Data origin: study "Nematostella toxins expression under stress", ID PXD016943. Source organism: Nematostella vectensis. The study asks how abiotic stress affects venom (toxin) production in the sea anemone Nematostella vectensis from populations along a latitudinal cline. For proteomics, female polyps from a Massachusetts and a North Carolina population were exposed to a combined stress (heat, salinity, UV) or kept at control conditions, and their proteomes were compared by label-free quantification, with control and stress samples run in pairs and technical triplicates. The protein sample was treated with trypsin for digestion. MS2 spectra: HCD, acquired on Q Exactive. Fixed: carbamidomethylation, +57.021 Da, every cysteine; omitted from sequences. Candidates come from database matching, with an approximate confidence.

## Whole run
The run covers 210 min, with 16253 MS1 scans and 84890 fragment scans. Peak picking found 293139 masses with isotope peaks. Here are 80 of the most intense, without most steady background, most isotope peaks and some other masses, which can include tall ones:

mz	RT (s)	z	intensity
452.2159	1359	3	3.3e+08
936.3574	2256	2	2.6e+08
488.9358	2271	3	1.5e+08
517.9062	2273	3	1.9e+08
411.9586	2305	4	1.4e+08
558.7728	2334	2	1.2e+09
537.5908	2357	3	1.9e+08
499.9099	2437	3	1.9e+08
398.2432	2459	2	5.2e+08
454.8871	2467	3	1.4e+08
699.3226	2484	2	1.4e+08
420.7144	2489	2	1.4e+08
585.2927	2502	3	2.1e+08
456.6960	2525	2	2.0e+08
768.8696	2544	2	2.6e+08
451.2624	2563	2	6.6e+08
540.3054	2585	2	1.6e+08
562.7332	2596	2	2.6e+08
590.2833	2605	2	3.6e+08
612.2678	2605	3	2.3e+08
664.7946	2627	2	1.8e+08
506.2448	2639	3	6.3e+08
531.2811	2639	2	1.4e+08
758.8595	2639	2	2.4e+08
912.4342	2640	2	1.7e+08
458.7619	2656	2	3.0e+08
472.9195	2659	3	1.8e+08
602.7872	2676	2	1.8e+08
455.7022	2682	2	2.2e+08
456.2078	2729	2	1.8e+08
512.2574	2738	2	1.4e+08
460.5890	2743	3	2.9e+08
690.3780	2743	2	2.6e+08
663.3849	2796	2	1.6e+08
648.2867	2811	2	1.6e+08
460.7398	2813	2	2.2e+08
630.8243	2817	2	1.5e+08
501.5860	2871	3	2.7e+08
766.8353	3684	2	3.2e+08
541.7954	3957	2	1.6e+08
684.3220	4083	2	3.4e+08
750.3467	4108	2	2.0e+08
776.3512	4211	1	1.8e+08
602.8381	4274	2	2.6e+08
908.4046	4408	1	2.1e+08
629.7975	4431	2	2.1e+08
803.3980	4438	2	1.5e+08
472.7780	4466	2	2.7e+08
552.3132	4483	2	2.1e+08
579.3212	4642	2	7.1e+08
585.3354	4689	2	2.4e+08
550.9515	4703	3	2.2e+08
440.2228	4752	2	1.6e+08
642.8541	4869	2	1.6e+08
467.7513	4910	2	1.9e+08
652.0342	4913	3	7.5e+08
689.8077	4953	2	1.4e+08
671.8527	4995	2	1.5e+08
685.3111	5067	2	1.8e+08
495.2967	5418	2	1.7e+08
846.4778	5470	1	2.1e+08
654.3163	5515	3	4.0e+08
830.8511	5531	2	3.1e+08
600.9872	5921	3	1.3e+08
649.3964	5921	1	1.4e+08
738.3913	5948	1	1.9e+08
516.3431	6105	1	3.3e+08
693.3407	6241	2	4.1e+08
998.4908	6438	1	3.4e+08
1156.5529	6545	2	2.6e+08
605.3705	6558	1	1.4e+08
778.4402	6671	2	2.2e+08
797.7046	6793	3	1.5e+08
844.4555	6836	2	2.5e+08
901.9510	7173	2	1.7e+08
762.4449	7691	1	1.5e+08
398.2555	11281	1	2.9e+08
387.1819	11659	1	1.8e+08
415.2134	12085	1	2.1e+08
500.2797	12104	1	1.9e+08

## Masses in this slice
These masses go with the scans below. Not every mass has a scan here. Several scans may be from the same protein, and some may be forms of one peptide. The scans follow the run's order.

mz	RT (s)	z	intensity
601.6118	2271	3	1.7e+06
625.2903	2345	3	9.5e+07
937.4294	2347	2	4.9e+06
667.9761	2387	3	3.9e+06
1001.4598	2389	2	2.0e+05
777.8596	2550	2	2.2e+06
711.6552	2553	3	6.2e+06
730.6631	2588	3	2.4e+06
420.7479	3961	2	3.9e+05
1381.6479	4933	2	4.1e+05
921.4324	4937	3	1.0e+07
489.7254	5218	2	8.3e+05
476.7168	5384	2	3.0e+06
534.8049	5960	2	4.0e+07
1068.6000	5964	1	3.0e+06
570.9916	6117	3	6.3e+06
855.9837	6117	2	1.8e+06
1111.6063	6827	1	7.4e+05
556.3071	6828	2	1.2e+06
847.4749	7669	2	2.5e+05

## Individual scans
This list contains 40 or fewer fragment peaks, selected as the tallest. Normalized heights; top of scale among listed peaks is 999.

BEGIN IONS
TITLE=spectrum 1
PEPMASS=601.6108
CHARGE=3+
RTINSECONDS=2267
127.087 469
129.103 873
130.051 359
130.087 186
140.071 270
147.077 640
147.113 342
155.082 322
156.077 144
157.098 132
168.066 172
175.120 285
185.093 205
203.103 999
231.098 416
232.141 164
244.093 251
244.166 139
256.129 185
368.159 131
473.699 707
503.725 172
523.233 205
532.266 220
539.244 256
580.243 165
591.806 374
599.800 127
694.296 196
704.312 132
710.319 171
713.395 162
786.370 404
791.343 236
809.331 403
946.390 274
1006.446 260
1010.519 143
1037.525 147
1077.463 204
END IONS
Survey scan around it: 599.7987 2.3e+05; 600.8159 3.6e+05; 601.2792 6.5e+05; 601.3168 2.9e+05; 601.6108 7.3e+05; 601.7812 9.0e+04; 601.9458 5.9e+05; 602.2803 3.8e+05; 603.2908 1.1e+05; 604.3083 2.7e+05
Interpretation: GPTQDQVASQSGDHYGR
Conf.: confident, 99%
Peak identities: {"127.09": "a2", "155.08": "b2", "175.12": "y1", "232.14": "y2", "256.13": "b3", "503.73": "y9^2", "532.27": "y4", "539.24": "y10^2", "704.31": "y6", "710.32": "y13^2", "791.34": "y7", "1006.45": "y9", "1077.46": "y10"}

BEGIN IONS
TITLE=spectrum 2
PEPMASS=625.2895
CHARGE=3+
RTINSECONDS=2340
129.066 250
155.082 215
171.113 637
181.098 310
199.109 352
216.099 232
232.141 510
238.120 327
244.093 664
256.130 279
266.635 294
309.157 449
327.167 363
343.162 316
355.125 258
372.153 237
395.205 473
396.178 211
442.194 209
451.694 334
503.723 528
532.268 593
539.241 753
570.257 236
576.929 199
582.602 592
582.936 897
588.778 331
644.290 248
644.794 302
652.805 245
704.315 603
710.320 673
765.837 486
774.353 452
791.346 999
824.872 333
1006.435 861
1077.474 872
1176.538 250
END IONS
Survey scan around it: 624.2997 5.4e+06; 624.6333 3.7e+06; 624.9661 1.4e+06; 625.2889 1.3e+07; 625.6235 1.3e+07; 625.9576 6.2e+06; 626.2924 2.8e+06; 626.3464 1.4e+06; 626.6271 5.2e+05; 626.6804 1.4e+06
Relative to scan 1, the neutral mass is about 71.04 Da heavier. Recurring here: that scan's y4, y6, y7, y9, y9^2, y10, y10^2 and y13^2. Moved by the same mass: scan 1's b3 to 327.17 (b4 here).
Interpretation: AGPTQDQVASQSGDHYGR
Conf.: confident, 99%
Peak identities: {"129.07": "b2", "155.08": "internal-GP", "171.11": "internal-VA", "181.10": "internal-PT-H2O", "199.11": "internal-PT", "216.10": "internal-SQ", "232.14": "y2", "238.12": "internal-GPT-H2O", "244.09": "internal-QD", "256.13": "internal-GPT", "266.64": "y4^2", "309.16": "b4-H2O", "327.17": "b4", "343.16": "internal-DQV", "372.15": "internal-QDQ", "395.21": "y3", "396.18": "y7^2", "442.19": "internal-PTQD", "451.69": "y8-NH3^2", "503.72": "y9^2", "532.27": "y4", "539.24": "y10^2", "570.26": "b6", "582.60": "y16^3", "582.94": "y16^3 13C", "588.78": "y11^2", "644.29": "y12-NH3^2", "644.79": "y12-NH3^2 13C", "652.81": "y12^2", "704.32": "y6", "710.32": "y13^2", "765.84": "y14-NH3^2", "774.35": "y14^2", "791.35": "y7", "824.87": "y15^2", "1006.44": "y9", "1077.47": "y10", "1176.54": "y11"}

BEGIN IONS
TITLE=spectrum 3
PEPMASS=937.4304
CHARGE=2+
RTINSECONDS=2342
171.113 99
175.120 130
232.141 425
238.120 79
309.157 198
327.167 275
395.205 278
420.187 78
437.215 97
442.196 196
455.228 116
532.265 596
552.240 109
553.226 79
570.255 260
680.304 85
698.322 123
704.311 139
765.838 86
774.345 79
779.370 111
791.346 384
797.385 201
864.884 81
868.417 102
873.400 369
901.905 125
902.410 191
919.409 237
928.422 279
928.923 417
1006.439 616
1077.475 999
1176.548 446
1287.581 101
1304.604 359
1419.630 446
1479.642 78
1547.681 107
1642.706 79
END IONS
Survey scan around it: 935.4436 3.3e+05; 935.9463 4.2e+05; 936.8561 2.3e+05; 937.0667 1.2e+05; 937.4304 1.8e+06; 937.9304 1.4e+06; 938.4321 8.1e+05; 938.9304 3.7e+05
Same neutral mass as scan 2, at another charge and at about the same time. The peaks in common include that scan's y3, y4, y6, y7, y9, y10, y11 and y14^2.
Interpretation: AGPTQDQVASQSGDHYGR
Conf.: confident, 99%
Peak identities: {"171.11": "internal-VA", "175.12": "y1", "232.14": "y2", "309.16": "b4-H2O", "327.17": "b4", "395.21": "y3", "437.22": "b5-H2O", "442.20": "internal-PTQD", "455.23": "b5", "532.27": "y4", "552.24": "b6-H2O", "553.23": "b6-NH3", "570.26": "b6", "680.30": "b7-H2O", "704.31": "y6", "765.84": "y14-NH3^2", "774.35": "y14^2", "779.37": "b8-H2O", "791.35": "y7", "797.39": "b8", "864.88": "y16-NH3^2", "868.42": "b9", "873.40": "y16^2", "901.91": "y17^2", "902.41": "y17^2 13C", "919.41": "y8", "928.42": "prec-H2O^2", "928.92": "prec-NH3^2", "1006.44": "y9", "1077.48": "y10", "1176.55": "y11", "1287.58": "y12-NH3", "1304.60": "y12", "1419.63": "y13", "1479.64": "b15", "1547.68": "y14", "1642.71": "b16"}

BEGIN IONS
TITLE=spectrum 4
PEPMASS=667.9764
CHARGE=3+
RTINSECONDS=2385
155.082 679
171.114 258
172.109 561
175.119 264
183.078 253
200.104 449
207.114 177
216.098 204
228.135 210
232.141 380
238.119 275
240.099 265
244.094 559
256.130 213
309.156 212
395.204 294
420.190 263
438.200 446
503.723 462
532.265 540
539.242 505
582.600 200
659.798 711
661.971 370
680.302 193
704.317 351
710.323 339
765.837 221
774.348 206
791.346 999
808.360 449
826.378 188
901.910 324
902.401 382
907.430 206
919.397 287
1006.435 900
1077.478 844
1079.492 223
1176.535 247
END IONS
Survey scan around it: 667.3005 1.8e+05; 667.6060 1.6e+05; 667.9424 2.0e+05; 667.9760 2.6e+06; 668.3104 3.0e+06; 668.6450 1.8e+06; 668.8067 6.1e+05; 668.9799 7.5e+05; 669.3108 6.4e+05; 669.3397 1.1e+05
Compared with scan 2, this peptide measures about 128.06 Da heavier. The peaks in common include scan 2's y9, y9^2, y10, y10^2, y11, y13^2, y14^2 and y16^3.
Interpretation: QAGPTQDQVASQSGDHYGR
Conf.: confident, 99%
Peak identities: {"155.08": "internal-GP", "171.11": "internal-VA", "172.11": "a2", "175.12": "y1", "183.08": "b2-NH3", "200.10": "b2", "216.10": "internal-SQ", "228.14": "internal-QV", "232.14": "y2", "238.12": "internal-GPT-H2O", "240.10": "b3-NH3", "244.09": "internal-QD", "256.13": "internal-GPT", "395.20": "y3", "438.20": "b5-NH3", "503.72": "y9^2", "532.27": "y4", "539.24": "y10^2", "582.60": "y16^3", "661.97": "prec-H2O^3", "680.30": "b7-H2O", "704.32": "y6", "710.32": "y13^2", "765.84": "y14-NH3^2", "774.35": "y14^2", "791.35": "y7", "808.36": "b8-H2O", "826.38": "b8", "901.91": "y17^2", "907.43": "b9-H2O", "919.40": "y8", "1006.44": "y9", "1077.48": "y10", "1176.54": "y11"}

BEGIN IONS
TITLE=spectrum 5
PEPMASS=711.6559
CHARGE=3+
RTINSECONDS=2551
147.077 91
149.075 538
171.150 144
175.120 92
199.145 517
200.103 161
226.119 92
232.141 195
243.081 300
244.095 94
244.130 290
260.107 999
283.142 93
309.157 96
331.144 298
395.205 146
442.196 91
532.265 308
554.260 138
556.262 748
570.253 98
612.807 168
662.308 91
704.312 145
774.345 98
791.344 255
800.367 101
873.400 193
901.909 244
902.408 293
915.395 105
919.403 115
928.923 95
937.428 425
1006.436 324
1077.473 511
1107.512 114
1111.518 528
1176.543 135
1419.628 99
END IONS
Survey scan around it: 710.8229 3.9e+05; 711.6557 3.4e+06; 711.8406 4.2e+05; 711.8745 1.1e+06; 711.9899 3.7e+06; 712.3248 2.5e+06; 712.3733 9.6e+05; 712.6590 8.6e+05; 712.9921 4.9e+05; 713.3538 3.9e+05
Against scan 4, the neutral mass is about 131.04 Da heavier. Recurring here: scan 4's y6, y7, y8, y9, y10, y11, y14^2 and y17^2. Shifted by that mass: scan 4's b2 to 331.14 (b3 here).
Interpretation: MQAGPTQDQVASQSGDHYGR
Conf.: confident, 99%
Peak identities: {"175.12": "y1", "200.10": "internal-QA", "226.12": "internal-AGP", "232.14": "y2", "243.08": "b2-NH3", "244.10": "internal-QD", "260.11": "b2", "331.14": "b3", "395.21": "y3", "442.20": "internal-PTQD", "532.27": "y4", "570.25": "internal-PTQDQ", "704.31": "y6", "774.35": "y14^2", "791.34": "y7", "873.40": "y16^2", "901.91": "y17^2", "902.41": "y17^2 13C", "919.40": "y8", "937.43": "y18^2", "1006.44": "y9", "1077.47": "y10", "1176.54": "y11", "1419.63": "y13"}

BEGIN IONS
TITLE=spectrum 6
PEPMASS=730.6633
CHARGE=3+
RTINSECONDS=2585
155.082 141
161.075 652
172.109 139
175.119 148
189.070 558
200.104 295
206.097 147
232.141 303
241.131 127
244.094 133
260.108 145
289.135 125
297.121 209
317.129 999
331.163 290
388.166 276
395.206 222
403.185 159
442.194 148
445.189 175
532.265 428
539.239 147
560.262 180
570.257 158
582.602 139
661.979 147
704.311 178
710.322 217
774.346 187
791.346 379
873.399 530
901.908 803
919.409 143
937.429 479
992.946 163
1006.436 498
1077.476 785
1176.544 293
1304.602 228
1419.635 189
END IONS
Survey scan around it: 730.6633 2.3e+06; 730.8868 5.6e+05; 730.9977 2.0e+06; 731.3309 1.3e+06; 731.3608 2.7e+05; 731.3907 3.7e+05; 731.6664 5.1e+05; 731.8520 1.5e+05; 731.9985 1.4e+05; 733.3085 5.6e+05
Relative to scan 5, the neutral mass is about 57.02 Da heavier. Recurring here: scan 5's y9, y10, y11, y13, y14^2, y16^2, y17^2 and y18^2. Shifted by that mass: scan 5's b2 to 317.13 (b3 here), b3 to 388.17 (b4 here).
Interpretation: GMQAGPTQDQVASQSGDHYGR
Conf.: confident, 99%
Peak identities: {"155.08": "internal-GP", "161.08": "a2", "172.11": "internal-QA-CO", "175.12": "y1", "189.07": "b2", "200.10": "internal-QA", "232.14": "y2", "244.09": "internal-QD", "260.11": "internal-MQ", "289.14": "a3", "317.13": "b3", "388.17": "b4", "395.21": "y3", "442.19": "internal-PTQD", "445.19": "b5", "532.27": "y4", "539.24": "y10^2", "570.26": "internal-PTQDQ", "704.31": "y6", "710.32": "y13^2", "774.35": "y14^2", "791.35": "y7", "873.40": "y16^2", "901.91": "y17^2", "919.41": "y8", "937.43": "y18^2", "992.95": "y19-NH3^2", "1006.44": "y9", "1077.48": "y10", "1176.54": "y11", "1304.60": "y12", "1419.64": "y13"}

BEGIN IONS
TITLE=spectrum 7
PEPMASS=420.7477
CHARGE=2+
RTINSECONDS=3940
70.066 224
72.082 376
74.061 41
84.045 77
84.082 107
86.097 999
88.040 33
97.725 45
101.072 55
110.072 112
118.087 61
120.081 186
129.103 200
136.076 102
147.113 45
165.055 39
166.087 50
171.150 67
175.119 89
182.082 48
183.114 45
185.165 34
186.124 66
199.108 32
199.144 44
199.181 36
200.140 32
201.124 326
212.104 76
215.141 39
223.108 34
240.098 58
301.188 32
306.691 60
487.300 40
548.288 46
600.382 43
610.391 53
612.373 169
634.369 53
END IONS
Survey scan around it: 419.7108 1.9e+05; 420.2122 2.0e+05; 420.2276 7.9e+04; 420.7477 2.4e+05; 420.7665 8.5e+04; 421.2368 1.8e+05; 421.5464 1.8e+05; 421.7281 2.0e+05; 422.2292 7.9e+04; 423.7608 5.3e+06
Interpretation: no reliable match

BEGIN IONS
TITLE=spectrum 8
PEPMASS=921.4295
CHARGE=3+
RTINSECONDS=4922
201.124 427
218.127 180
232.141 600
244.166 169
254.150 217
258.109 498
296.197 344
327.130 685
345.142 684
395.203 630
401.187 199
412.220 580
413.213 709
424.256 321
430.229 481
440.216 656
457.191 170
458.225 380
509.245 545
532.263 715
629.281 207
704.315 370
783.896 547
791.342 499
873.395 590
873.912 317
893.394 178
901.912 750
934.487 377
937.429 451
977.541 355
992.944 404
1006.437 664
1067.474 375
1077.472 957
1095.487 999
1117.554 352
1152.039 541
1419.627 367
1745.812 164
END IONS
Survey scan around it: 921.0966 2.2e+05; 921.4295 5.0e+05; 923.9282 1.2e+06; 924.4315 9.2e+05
Interpretation: AGESILGMQAGPTQDQVASQSGDHYGR with an M+2 precursor
Conf.: probable, 85%
Peak identities: {"201.12": "internal-SI", "232.14": "y2", "258.11": "b3", "327.13": "b4-H2O", "345.14": "b4", "395.20": "y3", "430.23": "a5", "440.22": "b5-H2O", "458.23": "b5", "532.26": "y4", "629.28": "y5-H2O", "704.32": "y6", "791.34": "y7", "873.40": "y16^2", "893.39": "y17-NH3^2", "901.91": "y17^2", "937.43": "y18^2", "992.94": "y19-NH3^2", "1006.44": "y9", "1077.47": "y10", "1095.49": "y21^2", "1152.04": "y22^2", "1419.63": "y13"}

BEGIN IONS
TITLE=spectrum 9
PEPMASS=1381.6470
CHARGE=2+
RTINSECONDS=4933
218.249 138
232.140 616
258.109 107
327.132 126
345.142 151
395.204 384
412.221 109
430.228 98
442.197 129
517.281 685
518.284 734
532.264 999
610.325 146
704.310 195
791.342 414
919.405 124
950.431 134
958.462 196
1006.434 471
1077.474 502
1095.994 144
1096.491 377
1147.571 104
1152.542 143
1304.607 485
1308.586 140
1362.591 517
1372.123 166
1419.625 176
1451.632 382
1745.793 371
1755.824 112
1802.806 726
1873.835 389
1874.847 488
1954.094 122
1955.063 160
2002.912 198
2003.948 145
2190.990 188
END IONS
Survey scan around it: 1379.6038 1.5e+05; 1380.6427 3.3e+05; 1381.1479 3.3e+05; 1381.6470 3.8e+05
Interpretation: AGESILGMQAGPTQDQVASQSGDHYGR with an M+2 precursor
Conf.: confident, 98%
Peak identities: {"232.14": "y2", "258.11": "b3", "327.13": "b4-H2O", "345.14": "b4", "395.20": "y3", "442.20": "internal-PTQD", "532.26": "y4", "610.33": "b7-H2O", "704.31": "y6", "791.34": "y7", "919.41": "y8", "958.46": "b10", "1006.43": "y9", "1077.47": "y10", "1304.61": "y12", "1372.12": "prec-NH3^2", "1419.63": "y13", "1745.79": "y16", "1802.81": "y17", "1873.84": "y18", "1874.85": "y18 13C"}

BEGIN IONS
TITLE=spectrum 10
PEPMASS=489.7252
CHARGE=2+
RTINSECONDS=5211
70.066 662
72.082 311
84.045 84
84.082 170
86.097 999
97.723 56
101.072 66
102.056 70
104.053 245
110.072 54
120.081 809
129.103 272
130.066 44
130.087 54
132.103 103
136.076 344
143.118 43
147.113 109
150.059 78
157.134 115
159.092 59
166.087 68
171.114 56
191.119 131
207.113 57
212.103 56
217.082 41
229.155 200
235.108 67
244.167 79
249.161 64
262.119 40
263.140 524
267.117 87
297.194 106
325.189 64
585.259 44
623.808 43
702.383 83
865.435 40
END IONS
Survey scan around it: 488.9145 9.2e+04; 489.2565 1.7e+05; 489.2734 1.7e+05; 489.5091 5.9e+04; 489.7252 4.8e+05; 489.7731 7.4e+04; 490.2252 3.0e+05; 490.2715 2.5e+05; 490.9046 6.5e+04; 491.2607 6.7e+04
Interpretation: VNEQNMPF
Conf.: possible, 45%
Peak identities: {"70.07": "Imm-P", "72.08": "Imm-V", "84.05": "Imm-E-H2O", "101.07": "Imm-Q", "102.06": "Imm-E", "104.05": "Imm-M", "120.08": "Imm-F", "166.09": "y1", "263.14": "y2", "585.26": "b5"}

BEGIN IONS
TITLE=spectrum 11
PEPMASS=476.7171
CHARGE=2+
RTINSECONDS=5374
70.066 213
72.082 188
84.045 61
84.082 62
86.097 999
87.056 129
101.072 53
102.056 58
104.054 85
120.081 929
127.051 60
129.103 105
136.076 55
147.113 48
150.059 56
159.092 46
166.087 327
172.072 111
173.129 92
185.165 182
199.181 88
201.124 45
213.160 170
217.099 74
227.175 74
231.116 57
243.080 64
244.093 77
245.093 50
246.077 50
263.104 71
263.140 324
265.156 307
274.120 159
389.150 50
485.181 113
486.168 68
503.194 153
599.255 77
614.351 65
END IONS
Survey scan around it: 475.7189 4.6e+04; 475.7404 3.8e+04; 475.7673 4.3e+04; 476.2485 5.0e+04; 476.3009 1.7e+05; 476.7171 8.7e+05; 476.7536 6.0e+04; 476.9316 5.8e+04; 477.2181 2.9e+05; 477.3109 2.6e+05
Interpretation: QMENIGNF
Conf.: possible, 50%
Peak identities: {"84.05": "Imm-E-H2O", "86.10": "Imm-L/I", "87.06": "Imm-N", "101.07": "a1", "102.06": "Imm-E", "104.05": "Imm-M", "120.08": "Imm-F", "166.09": "y1", "172.07": "internal-GN", "243.08": "b2-NH3", "244.09": "internal-EN", "263.10": "y2-NH3", "389.15": "b3", "485.18": "b4-H2O", "486.17": "b4-NH3", "503.19": "b4", "599.26": "b5-NH3"}

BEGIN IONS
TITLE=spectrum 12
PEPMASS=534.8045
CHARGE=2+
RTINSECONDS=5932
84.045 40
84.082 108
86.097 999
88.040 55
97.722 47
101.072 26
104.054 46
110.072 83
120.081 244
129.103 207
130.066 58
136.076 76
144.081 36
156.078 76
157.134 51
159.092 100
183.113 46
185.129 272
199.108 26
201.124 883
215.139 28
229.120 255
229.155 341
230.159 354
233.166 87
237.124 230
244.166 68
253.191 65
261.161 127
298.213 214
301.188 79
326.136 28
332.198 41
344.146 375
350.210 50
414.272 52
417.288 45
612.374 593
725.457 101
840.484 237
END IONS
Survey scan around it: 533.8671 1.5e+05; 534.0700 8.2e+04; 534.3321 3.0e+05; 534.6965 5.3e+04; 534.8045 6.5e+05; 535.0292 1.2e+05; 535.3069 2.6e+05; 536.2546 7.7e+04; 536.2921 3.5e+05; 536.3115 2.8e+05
Interpretation: DLDIPTLGPK
Conf.: confident, 99%
Peak identities: {"84.08": "Imm-K-NH3", "86.10": "Imm-L/I", "88.04": "a1", "129.10": "y1-H2O", "199.11": "internal-PT", "201.12": "a2", "215.14": "internal-TL", "229.12": "b2", "244.17": "y2", "301.19": "y3", "326.14": "b3-H2O", "344.15": "b3", "414.27": "y4", "612.37": "y6", "725.46": "y7", "840.48": "y8"}

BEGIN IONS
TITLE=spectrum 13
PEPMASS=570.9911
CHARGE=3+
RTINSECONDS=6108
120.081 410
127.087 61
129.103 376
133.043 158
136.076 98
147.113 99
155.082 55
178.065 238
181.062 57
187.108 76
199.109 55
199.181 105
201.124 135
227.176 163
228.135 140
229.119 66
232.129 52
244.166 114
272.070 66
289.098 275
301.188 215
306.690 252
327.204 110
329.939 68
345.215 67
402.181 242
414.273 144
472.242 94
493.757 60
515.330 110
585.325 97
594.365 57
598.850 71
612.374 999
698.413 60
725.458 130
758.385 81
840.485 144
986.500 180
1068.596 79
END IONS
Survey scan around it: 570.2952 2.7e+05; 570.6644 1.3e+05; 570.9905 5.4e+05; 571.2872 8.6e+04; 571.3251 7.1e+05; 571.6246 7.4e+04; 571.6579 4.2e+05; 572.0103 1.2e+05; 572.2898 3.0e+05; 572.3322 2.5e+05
Against scan 12, the neutral mass is about 642.36 Da heavier. The peaks in common include that scan's y2, y3, y4, y6, y7 and y8. Moved by the same mass: that scan's b3 to 986.50 (b8 here).
Interpretation: CQLIKDLDIPTLGPK
Conf.: confident, 99%
Peak identities: {"127.09": "internal-GP-CO", "129.10": "y1-H2O", "133.04": "a1", "147.11": "y1", "155.08": "internal-GP", "199.11": "internal-PT", "199.18": "internal-LI-CO", "201.12": "internal-DL-CO", "227.18": "internal-LI", "229.12": "internal-DL", "244.17": "y2", "272.07": "b2-NH3", "289.10": "b2", "301.19": "y3", "306.69": "y6^2", "402.18": "b3", "414.27": "y4", "472.24": "internal-KDLD", "493.76": "b8^2", "594.37": "y6-H2O", "598.85": "y11^2", "612.37": "y6", "725.46": "y7", "758.39": "b6", "840.49": "y8", "986.50": "b8", "1068.60": "y10"}

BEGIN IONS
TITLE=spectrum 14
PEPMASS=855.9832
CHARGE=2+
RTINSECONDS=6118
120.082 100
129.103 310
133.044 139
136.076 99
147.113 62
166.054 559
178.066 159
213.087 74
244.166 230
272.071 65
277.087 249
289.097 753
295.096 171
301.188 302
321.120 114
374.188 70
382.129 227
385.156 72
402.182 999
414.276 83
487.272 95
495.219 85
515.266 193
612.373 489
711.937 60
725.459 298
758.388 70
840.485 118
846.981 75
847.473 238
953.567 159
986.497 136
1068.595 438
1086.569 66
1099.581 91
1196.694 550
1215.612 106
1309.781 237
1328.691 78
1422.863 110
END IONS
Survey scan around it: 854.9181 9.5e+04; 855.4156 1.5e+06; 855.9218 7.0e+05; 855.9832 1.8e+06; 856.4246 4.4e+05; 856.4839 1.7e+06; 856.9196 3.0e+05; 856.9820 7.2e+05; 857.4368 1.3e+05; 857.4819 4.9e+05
The same neutral mass as scan 13, at another charge and at about the same time. Shared peaks include scan 13's y1, y2, y3, y4, y6, y7, y8 and y10.
Interpretation: CQLIKDLDIPTLGPK
Conf.: confident, 99%
Peak identities: {"129.10": "y1-H2O", "133.04": "a1", "147.11": "y1", "244.17": "y2", "272.07": "b2-NH3", "289.10": "b2", "301.19": "y3", "374.19": "a3", "385.16": "b3-NH3", "402.18": "b3", "414.28": "y4", "487.27": "a4", "515.27": "b4", "612.37": "y6", "711.94": "y13^2", "725.46": "y7", "758.39": "b6", "840.49": "y8", "846.98": "prec-H2O^2", "847.47": "prec-NH3^2", "953.57": "y9", "986.50": "b8", "1068.60": "y10", "1099.58": "b9", "1196.69": "y11", "1309.78": "y12", "1422.86": "y13"}
Likely also present: VKEELDSTLAELSEM[Oxidation] (2+), giving y1 166.05, y2 295.10, y3 382.13, b10 1086.57, b11 1215.61, b12 1328.69

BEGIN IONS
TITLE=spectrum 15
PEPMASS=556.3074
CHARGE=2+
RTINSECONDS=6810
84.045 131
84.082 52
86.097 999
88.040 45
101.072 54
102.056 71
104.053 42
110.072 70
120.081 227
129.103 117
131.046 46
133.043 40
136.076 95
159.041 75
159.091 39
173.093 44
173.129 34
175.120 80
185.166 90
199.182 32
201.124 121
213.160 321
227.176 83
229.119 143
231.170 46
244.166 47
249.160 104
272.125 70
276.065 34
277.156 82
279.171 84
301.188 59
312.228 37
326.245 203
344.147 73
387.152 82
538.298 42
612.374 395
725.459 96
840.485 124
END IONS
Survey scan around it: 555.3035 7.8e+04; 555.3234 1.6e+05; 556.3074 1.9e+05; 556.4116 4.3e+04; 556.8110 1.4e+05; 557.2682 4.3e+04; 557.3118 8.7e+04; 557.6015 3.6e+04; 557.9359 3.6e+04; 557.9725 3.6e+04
Against scan 12, this peptide measures about 43.01 Da heavier. Shared peaks include that scan's y2, y3, y6, y7 and y8. Shifted by that mass: scan 12's b2 to 272.13, b3 to 387.15.
Interpretation: [Carbamyl]-DLDIPTLGPK
Conf.: probable, 85%
Peak identities: {"84.08": "Imm-K-NH3", "86.10": "Imm-L/I", "88.04": "Imm-D", "129.10": "y1-H2O", "131.05": "a1", "159.04": "b1", "201.12": "internal-LD-CO", "229.12": "internal-LD", "244.17": "y2", "249.16": "y5-H2O^2", "272.13": "b2", "301.19": "y3", "387.15": "b3", "612.37": "y6", "725.46": "y7", "840.49": "y8"}

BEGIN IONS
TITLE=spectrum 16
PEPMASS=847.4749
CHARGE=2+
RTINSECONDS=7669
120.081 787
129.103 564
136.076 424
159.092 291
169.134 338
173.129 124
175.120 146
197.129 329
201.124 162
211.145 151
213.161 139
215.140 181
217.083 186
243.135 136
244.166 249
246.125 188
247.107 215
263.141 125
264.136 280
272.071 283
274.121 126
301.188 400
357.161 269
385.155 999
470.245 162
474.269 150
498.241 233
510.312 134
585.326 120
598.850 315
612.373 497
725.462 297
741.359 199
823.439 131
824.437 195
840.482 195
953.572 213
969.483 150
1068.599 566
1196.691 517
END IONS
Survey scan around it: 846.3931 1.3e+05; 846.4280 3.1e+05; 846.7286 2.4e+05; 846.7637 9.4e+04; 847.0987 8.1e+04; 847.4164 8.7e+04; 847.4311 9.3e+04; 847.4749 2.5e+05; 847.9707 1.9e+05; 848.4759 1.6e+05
Interpretation: CQ[Ammonia-loss]LIKDLDIPTLGPK
Conf.: possible, 40%
Peak identities: {"129.10": "y1-H2O", "197.13": "internal-TL-H2O", "211.15": "internal-IP", "215.14": "internal-TL", "244.17": "y2", "272.07": "b2", "301.19": "y3", "357.16": "a3", "385.16": "b3", "470.25": "a4", "498.24": "b4", "598.85": "y11^2", "612.37": "y6", "725.46": "y7", "741.36": "b6", "840.48": "y8", "953.57": "y9", "969.48": "b8", "1068.60": "y10", "1196.69": "y11"}

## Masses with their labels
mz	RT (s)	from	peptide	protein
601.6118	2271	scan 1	GPTQDQVASQSGDHYGR	Myophilin-like protein (A7RWR1)
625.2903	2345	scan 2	AGPTQDQVASQSGDHYGR	Myophilin-like protein (A7RWR1)
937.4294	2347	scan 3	AGPTQDQVASQSGDHYGR	Myophilin-like protein (A7RWR1)
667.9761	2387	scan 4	QAGPTQDQVASQSGDHYGR	Myophilin-like protein (A7RWR1)
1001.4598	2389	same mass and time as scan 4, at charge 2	QAGPTQDQVASQSGDHYGR	Myophilin-like protein (A7RWR1)
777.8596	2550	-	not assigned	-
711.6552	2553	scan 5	MQAGPTQDQVASQSGDHYGR	Myophilin-like protein (A7RWR1)
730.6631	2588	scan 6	GMQAGPTQDQVASQSGDHYGR	Myophilin-like protein (A7RWR1)
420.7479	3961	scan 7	not assigned	-
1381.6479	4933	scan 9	AGESILGMQAGPTQDQVASQSGDHYGR with an M+2 precursor	Myophilin-like protein (A7RWR1)
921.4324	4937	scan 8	AGESILGMQAGPTQDQVASQSGDHYGR with an M+2 precursor	Myophilin-like protein (A7RWR1)
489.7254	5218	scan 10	VNEQNMPF (only a guess)	Myophilin-like protein (A7RWR1), if the peptide is right
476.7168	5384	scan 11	QMENIGNF (uncertain)	Myophilin-like protein (A7RWR1), if the peptide is right
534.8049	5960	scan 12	DLDIPTLGPK	Myophilin-like protein (A7RWR1)
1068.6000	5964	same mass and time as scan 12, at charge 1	DLDIPTLGPK	Myophilin-like protein (A7RWR1)
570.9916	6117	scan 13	CQLIKDLDIPTLGPK	Myophilin-like protein (A7RWR1)
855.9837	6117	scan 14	CQLIKDLDIPTLGPK	Myophilin-like protein (A7RWR1)
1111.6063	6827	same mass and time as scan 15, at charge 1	[Carbamyl]-DLDIPTLGPK	Myophilin-like protein (A7RWR1)
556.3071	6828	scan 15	[Carbamyl]-DLDIPTLGPK	Myophilin-like protein (A7RWR1)
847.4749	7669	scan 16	CQ[Ammonia-loss]LIKDLDIPTLGPK (only a guess)	Myophilin-like protein (A7RWR1), if the peptide is right

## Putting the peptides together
- Scans 1, 2, 3, 4, 5, 6, 8, 9, 12, 13, 14 and 15: 8 peptides of Myophilin-like protein (NEMVEDRAFT_v1g203298, A7RWR1). These scans cover residues 131-145 and 161-187 of its 196 residues. Scans 10, 11 and 16 may belong here too.